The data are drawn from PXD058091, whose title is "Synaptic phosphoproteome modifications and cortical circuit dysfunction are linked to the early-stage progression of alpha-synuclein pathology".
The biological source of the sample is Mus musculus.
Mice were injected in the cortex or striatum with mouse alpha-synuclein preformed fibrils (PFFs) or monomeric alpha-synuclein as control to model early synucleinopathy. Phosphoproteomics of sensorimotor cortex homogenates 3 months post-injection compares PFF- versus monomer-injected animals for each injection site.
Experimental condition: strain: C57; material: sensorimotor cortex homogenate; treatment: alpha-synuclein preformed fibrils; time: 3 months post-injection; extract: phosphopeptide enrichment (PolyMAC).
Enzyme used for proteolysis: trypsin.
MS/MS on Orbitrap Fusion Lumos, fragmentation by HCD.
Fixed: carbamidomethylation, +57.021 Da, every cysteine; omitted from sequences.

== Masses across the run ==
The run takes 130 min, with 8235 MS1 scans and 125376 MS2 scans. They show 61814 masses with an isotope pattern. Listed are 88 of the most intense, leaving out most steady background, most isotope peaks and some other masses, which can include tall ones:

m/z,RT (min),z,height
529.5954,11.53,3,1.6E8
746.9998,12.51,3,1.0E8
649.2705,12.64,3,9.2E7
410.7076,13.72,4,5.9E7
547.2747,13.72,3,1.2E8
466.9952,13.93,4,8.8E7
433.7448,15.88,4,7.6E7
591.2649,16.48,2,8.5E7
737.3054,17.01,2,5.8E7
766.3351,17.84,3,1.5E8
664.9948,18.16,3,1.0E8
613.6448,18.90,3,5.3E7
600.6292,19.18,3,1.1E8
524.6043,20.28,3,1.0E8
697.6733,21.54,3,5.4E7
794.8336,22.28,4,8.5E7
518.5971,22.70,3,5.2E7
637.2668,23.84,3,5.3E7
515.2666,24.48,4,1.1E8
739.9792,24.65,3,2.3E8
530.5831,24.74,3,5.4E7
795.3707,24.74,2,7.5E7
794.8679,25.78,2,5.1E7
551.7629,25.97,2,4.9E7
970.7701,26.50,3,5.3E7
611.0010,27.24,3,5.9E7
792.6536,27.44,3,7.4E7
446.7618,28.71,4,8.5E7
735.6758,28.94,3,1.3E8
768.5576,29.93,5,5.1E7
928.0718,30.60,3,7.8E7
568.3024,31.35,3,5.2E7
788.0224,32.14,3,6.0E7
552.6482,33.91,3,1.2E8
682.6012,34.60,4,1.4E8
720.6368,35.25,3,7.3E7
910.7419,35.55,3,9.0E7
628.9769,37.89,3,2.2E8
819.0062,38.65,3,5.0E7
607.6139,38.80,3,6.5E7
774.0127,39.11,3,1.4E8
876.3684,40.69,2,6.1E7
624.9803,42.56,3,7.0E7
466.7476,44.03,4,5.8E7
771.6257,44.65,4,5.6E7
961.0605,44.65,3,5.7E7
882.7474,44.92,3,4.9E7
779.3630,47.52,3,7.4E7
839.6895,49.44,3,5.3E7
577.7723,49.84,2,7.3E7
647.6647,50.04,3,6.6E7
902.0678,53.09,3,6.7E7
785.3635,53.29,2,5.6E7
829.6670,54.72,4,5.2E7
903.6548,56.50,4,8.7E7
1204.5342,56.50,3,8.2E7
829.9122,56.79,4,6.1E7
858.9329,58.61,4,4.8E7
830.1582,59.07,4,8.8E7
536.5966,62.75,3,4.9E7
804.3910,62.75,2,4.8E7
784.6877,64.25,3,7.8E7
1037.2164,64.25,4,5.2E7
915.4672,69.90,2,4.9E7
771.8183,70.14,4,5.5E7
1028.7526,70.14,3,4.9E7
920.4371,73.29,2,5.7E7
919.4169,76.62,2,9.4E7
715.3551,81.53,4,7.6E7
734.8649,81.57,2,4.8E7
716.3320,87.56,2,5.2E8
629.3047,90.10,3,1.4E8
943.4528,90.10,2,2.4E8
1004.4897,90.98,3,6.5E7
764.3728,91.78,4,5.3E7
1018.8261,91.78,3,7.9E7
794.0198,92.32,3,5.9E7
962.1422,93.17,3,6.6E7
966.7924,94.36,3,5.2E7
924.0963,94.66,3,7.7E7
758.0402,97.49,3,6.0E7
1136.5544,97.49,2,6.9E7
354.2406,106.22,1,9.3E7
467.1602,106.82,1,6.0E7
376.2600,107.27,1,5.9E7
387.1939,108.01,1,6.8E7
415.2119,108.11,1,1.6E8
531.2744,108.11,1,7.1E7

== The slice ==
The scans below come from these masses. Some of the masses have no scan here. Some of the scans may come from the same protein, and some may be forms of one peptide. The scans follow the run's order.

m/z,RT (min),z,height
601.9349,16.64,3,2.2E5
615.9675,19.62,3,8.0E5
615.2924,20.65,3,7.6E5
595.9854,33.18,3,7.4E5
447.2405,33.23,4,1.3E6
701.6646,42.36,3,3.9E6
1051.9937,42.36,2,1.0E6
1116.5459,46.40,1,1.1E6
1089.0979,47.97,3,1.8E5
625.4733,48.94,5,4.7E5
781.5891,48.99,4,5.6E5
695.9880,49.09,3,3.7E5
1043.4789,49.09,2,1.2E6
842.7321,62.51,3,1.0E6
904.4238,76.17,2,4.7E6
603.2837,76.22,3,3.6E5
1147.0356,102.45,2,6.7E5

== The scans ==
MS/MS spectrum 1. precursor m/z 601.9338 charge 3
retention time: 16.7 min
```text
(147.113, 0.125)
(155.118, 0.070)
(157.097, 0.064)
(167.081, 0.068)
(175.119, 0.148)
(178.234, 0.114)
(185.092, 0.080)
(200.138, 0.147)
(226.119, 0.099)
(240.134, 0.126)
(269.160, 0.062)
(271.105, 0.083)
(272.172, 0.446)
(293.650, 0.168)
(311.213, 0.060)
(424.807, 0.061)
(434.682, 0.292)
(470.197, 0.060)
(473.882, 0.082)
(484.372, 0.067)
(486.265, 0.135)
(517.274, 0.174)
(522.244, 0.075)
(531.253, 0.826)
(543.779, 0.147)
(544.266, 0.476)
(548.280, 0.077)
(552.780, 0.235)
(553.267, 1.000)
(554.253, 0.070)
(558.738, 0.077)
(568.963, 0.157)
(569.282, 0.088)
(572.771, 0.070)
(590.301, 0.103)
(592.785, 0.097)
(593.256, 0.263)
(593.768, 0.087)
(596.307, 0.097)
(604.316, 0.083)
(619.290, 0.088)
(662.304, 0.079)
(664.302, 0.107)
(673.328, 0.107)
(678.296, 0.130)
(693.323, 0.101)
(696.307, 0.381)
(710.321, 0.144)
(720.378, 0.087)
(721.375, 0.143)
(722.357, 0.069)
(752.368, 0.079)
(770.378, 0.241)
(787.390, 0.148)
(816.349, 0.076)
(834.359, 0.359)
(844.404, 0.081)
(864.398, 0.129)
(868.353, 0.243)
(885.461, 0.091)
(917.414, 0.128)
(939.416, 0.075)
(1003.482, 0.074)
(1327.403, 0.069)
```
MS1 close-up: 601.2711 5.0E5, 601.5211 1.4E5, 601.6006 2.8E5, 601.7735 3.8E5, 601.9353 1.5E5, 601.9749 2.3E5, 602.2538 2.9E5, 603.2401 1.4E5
Candidate peptides:
- AGGGGGAGGPGPAAPSS(+79.97)PSSAR at M+1, 0.65
- AGGGGGAGGPGPAAPS(+79.97)SPSSAR at M+1, 0.20
The site of the modification is ambiguous.
Annotated peaks (first sequence):
| m/z | ion |
|---|---|
| 175.119 | y1 |
| 517.274 | y5 |
| 868.353 | y8 |
| 434.682 | y8^2 |
| 470.197 | y9^2 |
| 554.253 | y11^2 |
| 696.307 | b11 |
| 864.398 | b13 |
| 293.650 | y6-H3PO4^2 |
| 673.328 | y7-H3PO4 |
| 770.378 | y8-H3PO4 |
| 678.296 | b11-H2O |
| 917.414 | b14-H2O |
| 226.119 | internal GPA |
| 240.134 | internal PAA |

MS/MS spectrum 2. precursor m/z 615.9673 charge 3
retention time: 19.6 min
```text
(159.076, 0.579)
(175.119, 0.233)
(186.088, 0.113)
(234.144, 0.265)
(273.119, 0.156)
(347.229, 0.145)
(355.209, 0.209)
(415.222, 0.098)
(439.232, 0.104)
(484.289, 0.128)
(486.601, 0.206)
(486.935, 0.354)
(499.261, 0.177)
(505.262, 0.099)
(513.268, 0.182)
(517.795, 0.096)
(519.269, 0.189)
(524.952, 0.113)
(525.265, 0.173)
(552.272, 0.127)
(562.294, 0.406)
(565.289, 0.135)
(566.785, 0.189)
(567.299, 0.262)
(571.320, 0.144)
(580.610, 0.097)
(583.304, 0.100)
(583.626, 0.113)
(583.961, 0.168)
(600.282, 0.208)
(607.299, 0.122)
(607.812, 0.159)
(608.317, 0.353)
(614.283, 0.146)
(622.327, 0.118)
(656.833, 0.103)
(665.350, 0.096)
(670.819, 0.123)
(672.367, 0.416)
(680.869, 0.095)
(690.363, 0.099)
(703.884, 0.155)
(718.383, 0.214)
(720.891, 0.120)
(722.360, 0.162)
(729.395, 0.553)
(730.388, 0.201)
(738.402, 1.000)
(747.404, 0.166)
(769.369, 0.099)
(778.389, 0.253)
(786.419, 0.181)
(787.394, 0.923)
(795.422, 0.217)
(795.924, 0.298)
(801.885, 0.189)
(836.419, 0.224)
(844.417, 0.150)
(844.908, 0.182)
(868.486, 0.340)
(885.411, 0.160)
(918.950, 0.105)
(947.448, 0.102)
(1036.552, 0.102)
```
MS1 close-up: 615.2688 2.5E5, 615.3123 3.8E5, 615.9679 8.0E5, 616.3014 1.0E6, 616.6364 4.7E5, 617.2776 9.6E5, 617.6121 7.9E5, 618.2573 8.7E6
Candidate peptides:
- SANPTRPSS(+79.97)PVTSHISK, 0.80
- SANPTRPS(+79.97)SPVTSHISK, 0.15
The site of the modification is ambiguous.
Annotated peaks (first sequence):
| m/z | ion |
|---|---|
| 234.144 | y2 |
| 347.229 | y3 |
| 484.289 | y4 |
| 571.320 | y5 |
| 672.367 | y6 |
| 868.486 | y8 |
| 787.394 | y14^2 |
| 525.265 | y14^3 |
| 844.417 | y15^2 |
| 159.076 | b2 |
| 273.119 | b3 |
| 738.402 | y14-H3PO4^2 |
| 778.389 | y14-H2O^2 |
| 795.422 | y15-H3PO4^2 |
| 583.304 | precursor-H3PO4^3 |
| 355.209 | internal PTR |
| 439.232 | internal TSHI |
| 795.924 | y15-H3PO4^2 13C |

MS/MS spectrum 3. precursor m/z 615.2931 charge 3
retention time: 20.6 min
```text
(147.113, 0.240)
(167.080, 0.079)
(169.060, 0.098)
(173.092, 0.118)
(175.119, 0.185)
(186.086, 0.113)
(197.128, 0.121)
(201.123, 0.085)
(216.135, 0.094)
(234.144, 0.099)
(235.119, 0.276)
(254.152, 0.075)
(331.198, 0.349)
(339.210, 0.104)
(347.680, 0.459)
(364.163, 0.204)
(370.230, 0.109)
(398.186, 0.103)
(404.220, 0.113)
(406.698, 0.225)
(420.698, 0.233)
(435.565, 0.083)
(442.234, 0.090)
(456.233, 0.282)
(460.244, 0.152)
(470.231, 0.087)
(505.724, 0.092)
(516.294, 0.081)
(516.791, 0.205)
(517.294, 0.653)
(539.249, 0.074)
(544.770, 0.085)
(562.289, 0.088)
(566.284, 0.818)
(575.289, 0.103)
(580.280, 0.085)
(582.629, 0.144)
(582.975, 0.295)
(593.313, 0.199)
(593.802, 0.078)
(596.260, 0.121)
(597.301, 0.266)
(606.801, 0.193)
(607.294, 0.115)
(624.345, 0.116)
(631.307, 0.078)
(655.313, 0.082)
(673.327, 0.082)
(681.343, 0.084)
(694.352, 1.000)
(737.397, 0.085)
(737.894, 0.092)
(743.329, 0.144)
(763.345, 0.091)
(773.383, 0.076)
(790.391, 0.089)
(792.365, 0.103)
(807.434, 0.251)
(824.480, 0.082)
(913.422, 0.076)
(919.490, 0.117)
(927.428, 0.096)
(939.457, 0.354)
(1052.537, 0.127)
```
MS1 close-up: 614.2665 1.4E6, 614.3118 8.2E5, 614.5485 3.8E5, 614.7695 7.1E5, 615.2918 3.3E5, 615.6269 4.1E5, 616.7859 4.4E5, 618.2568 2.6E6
Candidate peptides:
- ANSKSEGS(+79.97)PVLPHEPSK, 0.85
- ANSKS(+79.97)EGSPVLPHEPSK, 0.10
The site of the modification is ambiguous.
Annotated peaks (first sequence):
| m/z | ion |
|---|---|
| 147.113 | y1 |
| 234.144 | y2 |
| 331.198 | y3 |
| 460.244 | y4 |
| 597.301 | y5 |
| 694.352 | y6 |
| 347.680 | y6^2 |
| 807.434 | y7 |
| 404.220 | y7^2 |
| 186.086 | b2 |
| 216.135 | y2-H2O |
| 442.234 | y4-H2O |
| 580.280 | y5-NH3 |
| 737.397 | y14-H3PO4^2 |
| 169.060 | b2-NH3 |
| 470.231 | b5-H2O |
| 743.329 | b8-H3PO4 |
| 420.698 | b9-H3PO4^2 |
| 939.457 | b10-H3PO4 |
| 1052.537 | b11-H3PO4 |
| 575.289 | b12-H3PO4^2 |
| 582.629 | precursor-H3PO4^3 |
| 197.128 | internal PV |
| 235.119 | internal PH |
| 364.163 | internal PHE |
| 737.894 | y14-H3PO4^2 13C |

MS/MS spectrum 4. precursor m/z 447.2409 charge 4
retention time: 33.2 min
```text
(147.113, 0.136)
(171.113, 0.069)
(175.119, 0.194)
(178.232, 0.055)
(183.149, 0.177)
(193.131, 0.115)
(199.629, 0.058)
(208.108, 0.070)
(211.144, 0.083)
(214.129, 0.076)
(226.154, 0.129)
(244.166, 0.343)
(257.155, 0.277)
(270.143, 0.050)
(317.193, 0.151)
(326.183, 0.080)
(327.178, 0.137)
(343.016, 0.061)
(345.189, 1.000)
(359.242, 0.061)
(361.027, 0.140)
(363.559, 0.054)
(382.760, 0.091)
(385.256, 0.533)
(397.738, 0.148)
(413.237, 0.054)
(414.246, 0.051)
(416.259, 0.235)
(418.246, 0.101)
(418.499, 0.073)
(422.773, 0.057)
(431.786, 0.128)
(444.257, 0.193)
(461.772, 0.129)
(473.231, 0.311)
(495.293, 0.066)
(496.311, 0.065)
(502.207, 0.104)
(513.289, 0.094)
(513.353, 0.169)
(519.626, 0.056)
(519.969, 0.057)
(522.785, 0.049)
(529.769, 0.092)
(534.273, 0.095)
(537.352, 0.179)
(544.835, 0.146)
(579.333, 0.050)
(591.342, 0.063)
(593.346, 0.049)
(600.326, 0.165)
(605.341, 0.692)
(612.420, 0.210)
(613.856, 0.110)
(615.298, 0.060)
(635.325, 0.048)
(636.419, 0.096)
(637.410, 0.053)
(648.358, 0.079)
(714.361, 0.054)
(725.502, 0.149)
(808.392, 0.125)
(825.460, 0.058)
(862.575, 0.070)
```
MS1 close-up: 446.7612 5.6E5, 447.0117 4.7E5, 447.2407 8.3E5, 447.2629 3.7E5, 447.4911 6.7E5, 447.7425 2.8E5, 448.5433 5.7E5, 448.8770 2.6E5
Candidate peptides:
- RTSVSS(+79.97)PEHLVKPLR, 0.85
- RTSVS(+79.97)SPEHLVKPLR, 0.15
The site of the modification is ambiguous.
Annotated peaks (first sequence):
| m/z | ion |
|---|---|
| 175.119 | y1 |
| 385.256 | y3 |
| 193.131 | y3^2 |
| 513.353 | y4 |
| 612.420 | y5 |
| 725.502 | y6 |
| 862.575 | y7 |
| 431.786 | y7^2 |
| 496.311 | y8^2 |
| 544.835 | y9^2 |
| 363.559 | y9^3 |
| 345.189 | b3 |
| 444.257 | b4 |
| 327.178 | b3-H2O |
| 317.193 | a3 |
| 416.259 | a4 |

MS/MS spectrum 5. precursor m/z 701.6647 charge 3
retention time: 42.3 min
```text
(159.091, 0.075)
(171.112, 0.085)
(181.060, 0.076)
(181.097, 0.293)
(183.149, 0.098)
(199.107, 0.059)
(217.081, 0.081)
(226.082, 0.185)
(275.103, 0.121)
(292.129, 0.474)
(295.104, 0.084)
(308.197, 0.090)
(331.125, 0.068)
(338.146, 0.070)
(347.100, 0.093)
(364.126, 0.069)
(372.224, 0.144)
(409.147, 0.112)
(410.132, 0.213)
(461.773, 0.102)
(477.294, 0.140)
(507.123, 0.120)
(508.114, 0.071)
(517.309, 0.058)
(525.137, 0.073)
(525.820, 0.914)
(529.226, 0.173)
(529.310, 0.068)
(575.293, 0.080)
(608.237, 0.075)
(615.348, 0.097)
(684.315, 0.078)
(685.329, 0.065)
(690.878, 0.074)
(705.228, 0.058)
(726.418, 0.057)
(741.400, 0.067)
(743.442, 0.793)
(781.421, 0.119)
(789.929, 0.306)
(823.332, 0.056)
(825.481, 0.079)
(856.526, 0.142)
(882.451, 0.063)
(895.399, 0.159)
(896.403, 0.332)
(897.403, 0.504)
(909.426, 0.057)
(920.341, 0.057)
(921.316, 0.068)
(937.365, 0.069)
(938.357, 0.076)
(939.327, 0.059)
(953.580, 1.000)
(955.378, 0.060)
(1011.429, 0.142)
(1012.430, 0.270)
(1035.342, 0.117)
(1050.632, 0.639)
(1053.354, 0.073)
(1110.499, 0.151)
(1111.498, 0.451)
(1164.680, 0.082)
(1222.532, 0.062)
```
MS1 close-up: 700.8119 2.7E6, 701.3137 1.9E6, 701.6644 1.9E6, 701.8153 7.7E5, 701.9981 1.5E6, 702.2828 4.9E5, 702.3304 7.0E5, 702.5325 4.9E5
Candidate peptides:
- QNS(+79.97)DPTSENPPLPTRIEK, 0.90
Annotated peaks:
| m/z | ion |
|---|---|
| 743.442 | y6 |
| 372.224 | y6^2 |
| 856.526 | y7 |
| 953.580 | y8 |
| 477.294 | y8^2 |
| 1050.632 | y9 |
| 525.820 | y9^2 |
| 1164.680 | y10 |
| 690.878 | y12^2 |
| 741.400 | y13^2 |
| 789.929 | y14^2 |
| 525.137 | b4 |
| 1053.354 | b9 |
| 726.418 | y6-NH3 |
| 517.309 | y9-NH3^2 |
| 781.421 | y14-NH3^2 |
| 226.082 | b2-NH3 |
| 507.123 | b4-H2O |
| 508.114 | b4-NH3 |
| 705.228 | b6-H2O |
| 955.378 | b9-H3PO4 |
| 1035.342 | b9-H2O |
| 171.112 | internal PT-CO |
| 181.097 | internal PT-H2O |
| 199.107 | internal PT |
| 217.081 | internal SE |
| 308.197 | internal PPL |
| 331.125 | internal SEN |
| 529.226 | internal PTSEN |

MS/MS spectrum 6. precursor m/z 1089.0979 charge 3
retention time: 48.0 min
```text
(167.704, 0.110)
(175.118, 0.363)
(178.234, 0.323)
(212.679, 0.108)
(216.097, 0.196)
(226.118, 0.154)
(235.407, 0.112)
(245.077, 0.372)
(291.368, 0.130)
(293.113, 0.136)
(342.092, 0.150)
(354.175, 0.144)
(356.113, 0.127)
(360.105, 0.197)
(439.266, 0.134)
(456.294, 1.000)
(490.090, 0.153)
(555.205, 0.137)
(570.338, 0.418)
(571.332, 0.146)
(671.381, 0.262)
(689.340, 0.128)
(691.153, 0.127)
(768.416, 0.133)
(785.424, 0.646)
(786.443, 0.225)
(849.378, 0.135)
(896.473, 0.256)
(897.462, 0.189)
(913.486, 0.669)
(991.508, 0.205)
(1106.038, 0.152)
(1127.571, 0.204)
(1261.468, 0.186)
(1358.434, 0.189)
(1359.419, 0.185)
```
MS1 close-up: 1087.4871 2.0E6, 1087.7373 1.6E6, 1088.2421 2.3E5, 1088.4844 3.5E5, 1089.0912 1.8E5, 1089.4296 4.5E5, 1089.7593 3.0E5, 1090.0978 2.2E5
Candidate peptides:
- APQQYS(+79.97)EDEDDYEDEDEDVQNTNPAIR, 0.50
- APQQY(+79.97)SEDEDDYEDEDEDVQNTNPAIR, 0.35
The site of the modification is ambiguous.
Annotated peaks (first sequence):
| m/z | ion |
|---|---|
| 175.118 | y1 |
| 456.294 | y4 |
| 570.338 | y5 |
| 671.381 | y6 |
| 785.424 | y7 |
| 913.486 | y8 |
| 1127.571 | y10 |
| 1358.434 | b11 |
| 439.266 | y4-NH3 |
| 896.473 | y8-NH3 |
| 216.097 | internal NT |
| 226.118 | internal PQ |
| 245.077 | internal ED |
| 293.113 | internal YE |
| 342.092 | internal DED-H2O |
| 354.175 | internal PQQ |
| 360.105 | internal DED |

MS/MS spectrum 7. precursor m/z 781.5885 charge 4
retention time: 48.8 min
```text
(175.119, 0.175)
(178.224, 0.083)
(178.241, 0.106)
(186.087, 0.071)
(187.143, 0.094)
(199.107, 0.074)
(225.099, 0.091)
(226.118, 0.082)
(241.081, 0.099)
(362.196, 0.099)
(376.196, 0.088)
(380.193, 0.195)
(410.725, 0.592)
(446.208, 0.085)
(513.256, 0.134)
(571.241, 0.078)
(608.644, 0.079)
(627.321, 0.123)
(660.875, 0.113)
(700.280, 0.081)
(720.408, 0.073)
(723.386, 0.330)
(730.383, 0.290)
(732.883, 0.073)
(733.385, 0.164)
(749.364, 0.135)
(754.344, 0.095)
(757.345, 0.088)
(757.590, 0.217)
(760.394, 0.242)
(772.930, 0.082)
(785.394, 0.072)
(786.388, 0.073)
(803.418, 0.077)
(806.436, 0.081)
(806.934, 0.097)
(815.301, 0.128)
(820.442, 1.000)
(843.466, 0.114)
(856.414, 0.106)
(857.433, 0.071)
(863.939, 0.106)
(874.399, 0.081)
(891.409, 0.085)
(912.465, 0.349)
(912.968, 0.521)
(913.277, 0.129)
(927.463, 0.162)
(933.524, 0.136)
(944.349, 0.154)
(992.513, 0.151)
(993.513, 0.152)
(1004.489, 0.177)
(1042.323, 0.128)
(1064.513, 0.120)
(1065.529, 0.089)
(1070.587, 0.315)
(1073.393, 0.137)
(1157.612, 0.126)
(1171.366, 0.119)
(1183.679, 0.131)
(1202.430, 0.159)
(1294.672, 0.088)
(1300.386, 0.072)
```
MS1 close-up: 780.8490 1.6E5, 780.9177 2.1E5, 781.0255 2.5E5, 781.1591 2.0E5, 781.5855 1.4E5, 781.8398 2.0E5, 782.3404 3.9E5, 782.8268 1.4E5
Candidate peptides:
- KDES(+79.97)EEDEEEPDFAVHSHLPPLHSNR, 0.99
Annotated peaks:
| m/z | ion |
|---|---|
| 175.119 | y1 |
| 376.196 | y3 |
| 513.256 | y4 |
| 723.386 | y6 |
| 362.196 | y6^2 |
| 820.442 | y7 |
| 410.725 | y7^2 |
| 933.524 | y8 |
| 1070.587 | y9 |
| 1157.612 | y10 |
| 1294.672 | y11 |
| 732.883 | y13^2 |
| 806.436 | y14^2 |
| 863.939 | y15^2 |
| 912.465 | y16^2 |
| 608.644 | y16^3 |
| 913.277 | b7 |
| 1042.323 | b8 |
| 1171.366 | b9 |
| 1300.386 | b10 |
| 803.418 | y7-NH3 |
| 226.118 | b2-H2O |
| 571.241 | b5-H3PO4 |
| 700.280 | b6-H3PO4 |
| 815.301 | b7-H3PO4 |
| 944.349 | b8-H3PO4 |
| 1073.393 | b9-H3PO4 |
| 1202.430 | b10-H3PO4 |
| 225.099 | internal HS |
| 806.934 | y14^2 13C |
| 912.968 | y16^2 13C |

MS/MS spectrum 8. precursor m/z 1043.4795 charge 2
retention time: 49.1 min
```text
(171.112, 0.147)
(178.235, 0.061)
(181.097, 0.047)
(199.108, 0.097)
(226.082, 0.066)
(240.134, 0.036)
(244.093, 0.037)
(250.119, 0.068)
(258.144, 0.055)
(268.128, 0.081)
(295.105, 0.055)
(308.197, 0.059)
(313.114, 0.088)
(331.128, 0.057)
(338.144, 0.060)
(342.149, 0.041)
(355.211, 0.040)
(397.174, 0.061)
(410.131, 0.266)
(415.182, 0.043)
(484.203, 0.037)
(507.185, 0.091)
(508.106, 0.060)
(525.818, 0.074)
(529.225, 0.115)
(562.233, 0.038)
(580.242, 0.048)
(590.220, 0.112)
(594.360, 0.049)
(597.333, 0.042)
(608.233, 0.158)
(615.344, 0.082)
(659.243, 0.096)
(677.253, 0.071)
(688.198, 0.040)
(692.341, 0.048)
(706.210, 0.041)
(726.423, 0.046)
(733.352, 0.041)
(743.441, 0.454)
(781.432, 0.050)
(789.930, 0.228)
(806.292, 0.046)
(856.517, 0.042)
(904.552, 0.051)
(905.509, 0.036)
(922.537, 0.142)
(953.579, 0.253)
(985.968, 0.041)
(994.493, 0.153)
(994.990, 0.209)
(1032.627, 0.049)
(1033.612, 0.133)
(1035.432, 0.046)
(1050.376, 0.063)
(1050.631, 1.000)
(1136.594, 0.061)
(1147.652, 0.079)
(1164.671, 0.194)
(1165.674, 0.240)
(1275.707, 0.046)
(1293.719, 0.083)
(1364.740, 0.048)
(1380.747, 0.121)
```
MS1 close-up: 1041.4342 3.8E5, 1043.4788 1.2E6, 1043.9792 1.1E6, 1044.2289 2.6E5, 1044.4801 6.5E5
Against scan 5, the neutral mass is about 17.03 Da lighter. Recurring here: scan 5's y6, y7, y8, y9, y9^2, y10 and y14^2. Shifted by that mass: that scan's b4 to 508.106.
Candidate peptides:
- (-17.03)-QNS(+79.97)DPTSENPPLPTRIEK, 0.99
Annotated peaks:
| m/z | ion |
|---|---|
| 743.441 | y6 |
| 856.517 | y7 |
| 953.579 | y8 |
| 1050.631 | y9 |
| 525.818 | y9^2 |
| 1164.671 | y10 |
| 1293.719 | y11 |
| 1380.747 | y12 |
| 789.930 | y14^2 |
| 226.082 | b2 |
| 508.106 | b4 |
| 706.210 | b6 |
| 258.144 | y2-H2O |
| 726.423 | y6-NH3 |
| 1032.627 | y9-H2O |
| 1033.612 | y9-NH3 |
| 1147.652 | y10-NH3 |
| 1275.707 | y11-H2O |
| 295.105 | b3-H3PO4 |
| 410.131 | b4-H3PO4 |
| 507.185 | b5-H3PO4 |
| 608.233 | b6-H3PO4 |
| 688.198 | b6-H2O |
| 994.493 | precursor-H3PO4^2 |
| 171.112 | internal PT-CO |
| 181.097 | internal PT-H2O |
| 199.108 | internal PT |
| 244.093 | internal EN |
| 308.197 | internal PPL |
| 313.114 | internal SEN-H2O |
| 331.128 | internal SEN |
| 355.211 | internal PTR |
| 415.182 | internal PTSE |
| 529.225 | internal PTSEN |
| 597.333 | internal PTRIE |
| 994.990 | precursor-H3PO4^2 13C |
| 1165.674 | y10 13C |

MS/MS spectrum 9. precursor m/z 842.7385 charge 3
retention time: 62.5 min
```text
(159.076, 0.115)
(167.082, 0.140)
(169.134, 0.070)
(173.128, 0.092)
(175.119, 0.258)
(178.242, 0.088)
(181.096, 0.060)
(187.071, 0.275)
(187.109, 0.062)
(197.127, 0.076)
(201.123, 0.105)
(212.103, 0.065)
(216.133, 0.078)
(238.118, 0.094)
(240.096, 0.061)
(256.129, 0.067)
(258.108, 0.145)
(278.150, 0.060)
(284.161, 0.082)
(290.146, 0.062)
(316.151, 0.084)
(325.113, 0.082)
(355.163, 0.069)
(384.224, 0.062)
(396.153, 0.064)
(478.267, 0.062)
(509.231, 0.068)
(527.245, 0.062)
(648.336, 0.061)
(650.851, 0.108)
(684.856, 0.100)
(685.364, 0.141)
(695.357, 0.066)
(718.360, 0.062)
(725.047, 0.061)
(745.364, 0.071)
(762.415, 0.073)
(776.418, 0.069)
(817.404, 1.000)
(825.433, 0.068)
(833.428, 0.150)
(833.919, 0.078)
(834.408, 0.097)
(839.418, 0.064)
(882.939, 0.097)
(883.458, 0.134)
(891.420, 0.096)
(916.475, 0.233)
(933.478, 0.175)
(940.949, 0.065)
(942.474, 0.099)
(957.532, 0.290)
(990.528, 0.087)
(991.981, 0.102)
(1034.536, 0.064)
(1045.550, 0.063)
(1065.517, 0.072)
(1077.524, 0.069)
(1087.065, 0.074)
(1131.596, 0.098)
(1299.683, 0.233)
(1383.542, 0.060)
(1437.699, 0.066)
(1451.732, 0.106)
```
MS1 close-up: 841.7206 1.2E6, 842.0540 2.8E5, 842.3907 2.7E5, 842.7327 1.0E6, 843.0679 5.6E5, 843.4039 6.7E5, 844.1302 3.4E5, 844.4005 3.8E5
Candidate peptides:
- ADASSLTVDVTS(+79.97)PASKVPTTVEDR, 0.98
Annotated peaks:
| m/z | ion |
|---|---|
| 175.119 | y1 |
| 290.146 | y2 |
| 817.404 | y7 |
| 916.475 | y8 |
| 1131.596 | y10 |
| 1299.683 | y12 |
| 891.420 | y16^2 |
| 940.949 | y17^2 |
| 187.071 | b2 |
| 258.108 | b3 |
| 745.364 | b8 |
| 684.856 | y13-H3PO4^2 |
| 240.096 | b3-H2O |
| 527.245 | b6-H2O |
| 159.076 | a2 |
| 169.134 | internal VP-CO |
| 173.128 | internal SL-CO |
| 197.127 | internal VP |
| 201.123 | internal SL |
| 216.133 | internal SK |
| 238.118 | internal PAS-H2O |
| 256.129 | internal PAS |
| 316.151 | internal TVD |
| 384.224 | internal PASK |
| 685.364 | y13-H3PO4^2 13C |

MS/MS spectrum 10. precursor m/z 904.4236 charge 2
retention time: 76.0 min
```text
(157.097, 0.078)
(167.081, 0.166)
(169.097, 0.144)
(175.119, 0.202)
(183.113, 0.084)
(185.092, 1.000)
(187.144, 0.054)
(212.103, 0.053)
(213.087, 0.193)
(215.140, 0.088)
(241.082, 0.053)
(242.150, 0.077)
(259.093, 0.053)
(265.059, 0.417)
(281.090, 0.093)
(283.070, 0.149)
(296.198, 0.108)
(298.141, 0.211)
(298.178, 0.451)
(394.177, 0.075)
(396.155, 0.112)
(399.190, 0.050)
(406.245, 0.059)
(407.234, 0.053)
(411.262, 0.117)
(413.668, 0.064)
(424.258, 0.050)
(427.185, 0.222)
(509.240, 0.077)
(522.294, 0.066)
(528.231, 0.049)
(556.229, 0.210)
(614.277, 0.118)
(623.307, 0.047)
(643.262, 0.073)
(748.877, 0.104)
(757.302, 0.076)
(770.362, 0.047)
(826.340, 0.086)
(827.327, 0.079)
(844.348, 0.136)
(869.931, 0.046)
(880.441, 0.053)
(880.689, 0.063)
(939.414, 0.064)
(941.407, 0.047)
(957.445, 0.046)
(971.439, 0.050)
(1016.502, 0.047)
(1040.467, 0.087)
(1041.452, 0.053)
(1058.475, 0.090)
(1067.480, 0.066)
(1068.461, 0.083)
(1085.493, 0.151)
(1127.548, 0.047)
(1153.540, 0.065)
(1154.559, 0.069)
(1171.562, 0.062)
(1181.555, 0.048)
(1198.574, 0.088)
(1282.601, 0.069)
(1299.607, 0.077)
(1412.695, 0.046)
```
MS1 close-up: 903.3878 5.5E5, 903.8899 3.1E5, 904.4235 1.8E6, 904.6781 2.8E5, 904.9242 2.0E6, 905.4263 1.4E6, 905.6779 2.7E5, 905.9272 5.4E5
Candidate peptides:
- LTPAEEESNSLQLLS(+79.97)P, 0.99
Annotated peaks:
| m/z | ion |
|---|---|
| 283.070 | y2 |
| 396.155 | y3 |
| 509.240 | y4 |
| 215.140 | b2 |
| 770.362 | b7 |
| 971.439 | b9 |
| 1058.475 | b10 |
| 1171.562 | b11 |
| 1299.607 | b12 |
| 1412.695 | b13 |
| 185.092 | y2-H3PO4 |
| 265.059 | y2-H2O |
| 298.178 | y3-H3PO4 |
| 411.262 | y4-H3PO4 |
| 623.307 | b6-H2O |
| 1040.467 | b10-H2O |
| 1041.452 | b10-NH3 |
| 1153.540 | b11-H2O |
| 1282.601 | b12-NH3 |
| 187.144 | a2 |
| 169.097 | internal PA |
| 241.082 | internal EE-H2O |
| 242.150 | internal LQ |
| 259.093 | internal EE |
| 281.090 | internal LS(+79.97) |
| 298.141 | internal PAE |
| 394.177 | internal LLS(+79.97) |
| 399.190 | internal TPAE |
| 427.185 | internal PAEE |
| 556.229 | internal PAEEE |
| 643.262 | internal PAEEES |

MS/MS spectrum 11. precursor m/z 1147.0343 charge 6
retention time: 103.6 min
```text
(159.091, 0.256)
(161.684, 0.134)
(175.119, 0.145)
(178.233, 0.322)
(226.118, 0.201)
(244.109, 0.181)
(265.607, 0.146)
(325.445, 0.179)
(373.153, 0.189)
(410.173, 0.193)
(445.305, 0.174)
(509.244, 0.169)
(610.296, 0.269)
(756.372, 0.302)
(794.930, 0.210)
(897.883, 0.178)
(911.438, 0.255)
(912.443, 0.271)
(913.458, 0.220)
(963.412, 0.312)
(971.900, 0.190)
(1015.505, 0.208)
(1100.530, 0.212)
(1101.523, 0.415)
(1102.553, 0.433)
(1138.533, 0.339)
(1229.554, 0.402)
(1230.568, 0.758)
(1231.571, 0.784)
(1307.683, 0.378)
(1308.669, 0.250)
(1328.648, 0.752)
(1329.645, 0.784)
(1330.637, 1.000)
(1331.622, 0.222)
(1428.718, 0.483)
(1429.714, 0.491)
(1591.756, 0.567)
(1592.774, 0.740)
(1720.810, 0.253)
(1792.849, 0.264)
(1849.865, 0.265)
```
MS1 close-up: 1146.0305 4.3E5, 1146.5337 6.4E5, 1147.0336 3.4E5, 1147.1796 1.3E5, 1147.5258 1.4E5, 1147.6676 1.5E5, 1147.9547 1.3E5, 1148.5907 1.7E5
Candidate peptides: no confident match

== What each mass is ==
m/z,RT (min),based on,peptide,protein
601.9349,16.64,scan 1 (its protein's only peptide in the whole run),AGGGGGAGGPGPAAPSS(+79.97)PSSAR at M+1 (site uncertain),Usp31 (rests on one peptide)
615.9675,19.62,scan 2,SANPTRPSS(+79.97)PVTSHISK (site uncertain),Bap1
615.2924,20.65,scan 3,ANSKSEGS(+79.97)PVLPHEPSK (site uncertain),Tnik
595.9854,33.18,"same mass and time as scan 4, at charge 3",RTSVSS(+79.97)PEHLVKPLR (site uncertain),Dennd1a
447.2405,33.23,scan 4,RTSVSS(+79.97)PEHLVKPLR (site uncertain),Dennd1a
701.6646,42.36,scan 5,QNS(+79.97)DPTSENPPLPTRIEK,Tnik
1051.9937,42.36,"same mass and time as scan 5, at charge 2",QNS(+79.97)DPTSENPPLPTRIEK,Tnik
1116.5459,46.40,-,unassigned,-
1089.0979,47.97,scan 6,APQQYS(+79.97)EDEDDYEDEDEDVQNTNPAIR (site uncertain),Bap1
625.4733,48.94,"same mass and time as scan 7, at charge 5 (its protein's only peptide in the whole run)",KDES(+79.97)EEDEEEPDFAVHSHLPPLHSNR,Fam163b (rests on one peptide)
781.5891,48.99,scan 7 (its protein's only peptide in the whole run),KDES(+79.97)EEDEEEPDFAVHSHLPPLHSNR,Fam163b (rests on one peptide)
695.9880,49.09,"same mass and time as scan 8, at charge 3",(-17.03)-QNS(+79.97)DPTSENPPLPTRIEK,Tnik
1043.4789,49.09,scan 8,(-17.03)-QNS(+79.97)DPTSENPPLPTRIEK,Tnik
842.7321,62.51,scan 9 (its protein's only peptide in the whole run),ADASSLTVDVTS(+79.97)PASKVPTTVEDR,Gorasp2 (rests on one peptide)
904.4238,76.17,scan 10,LTPAEEESNSLQLLS(+79.97)P,Mtx3
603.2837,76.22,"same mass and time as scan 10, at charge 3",LTPAEEESNSLQLLS(+79.97)P,Mtx3
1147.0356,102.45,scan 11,unassigned,-

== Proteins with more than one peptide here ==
- Scans 2 and 6: 2 peptides of Ubiquitin carboxyl-terminal hydrolase BAP1 (Bap1, Q99PU7). These scans cover residues 390-416 and 512-528 of its 728 residues.
- Scans 3, 5 and 8: 2 peptides of Traf2 and NCK-interacting protein kinase (Tnik, P83510). These scans cover residues 609-626 and 733-749 of its 1323 residues.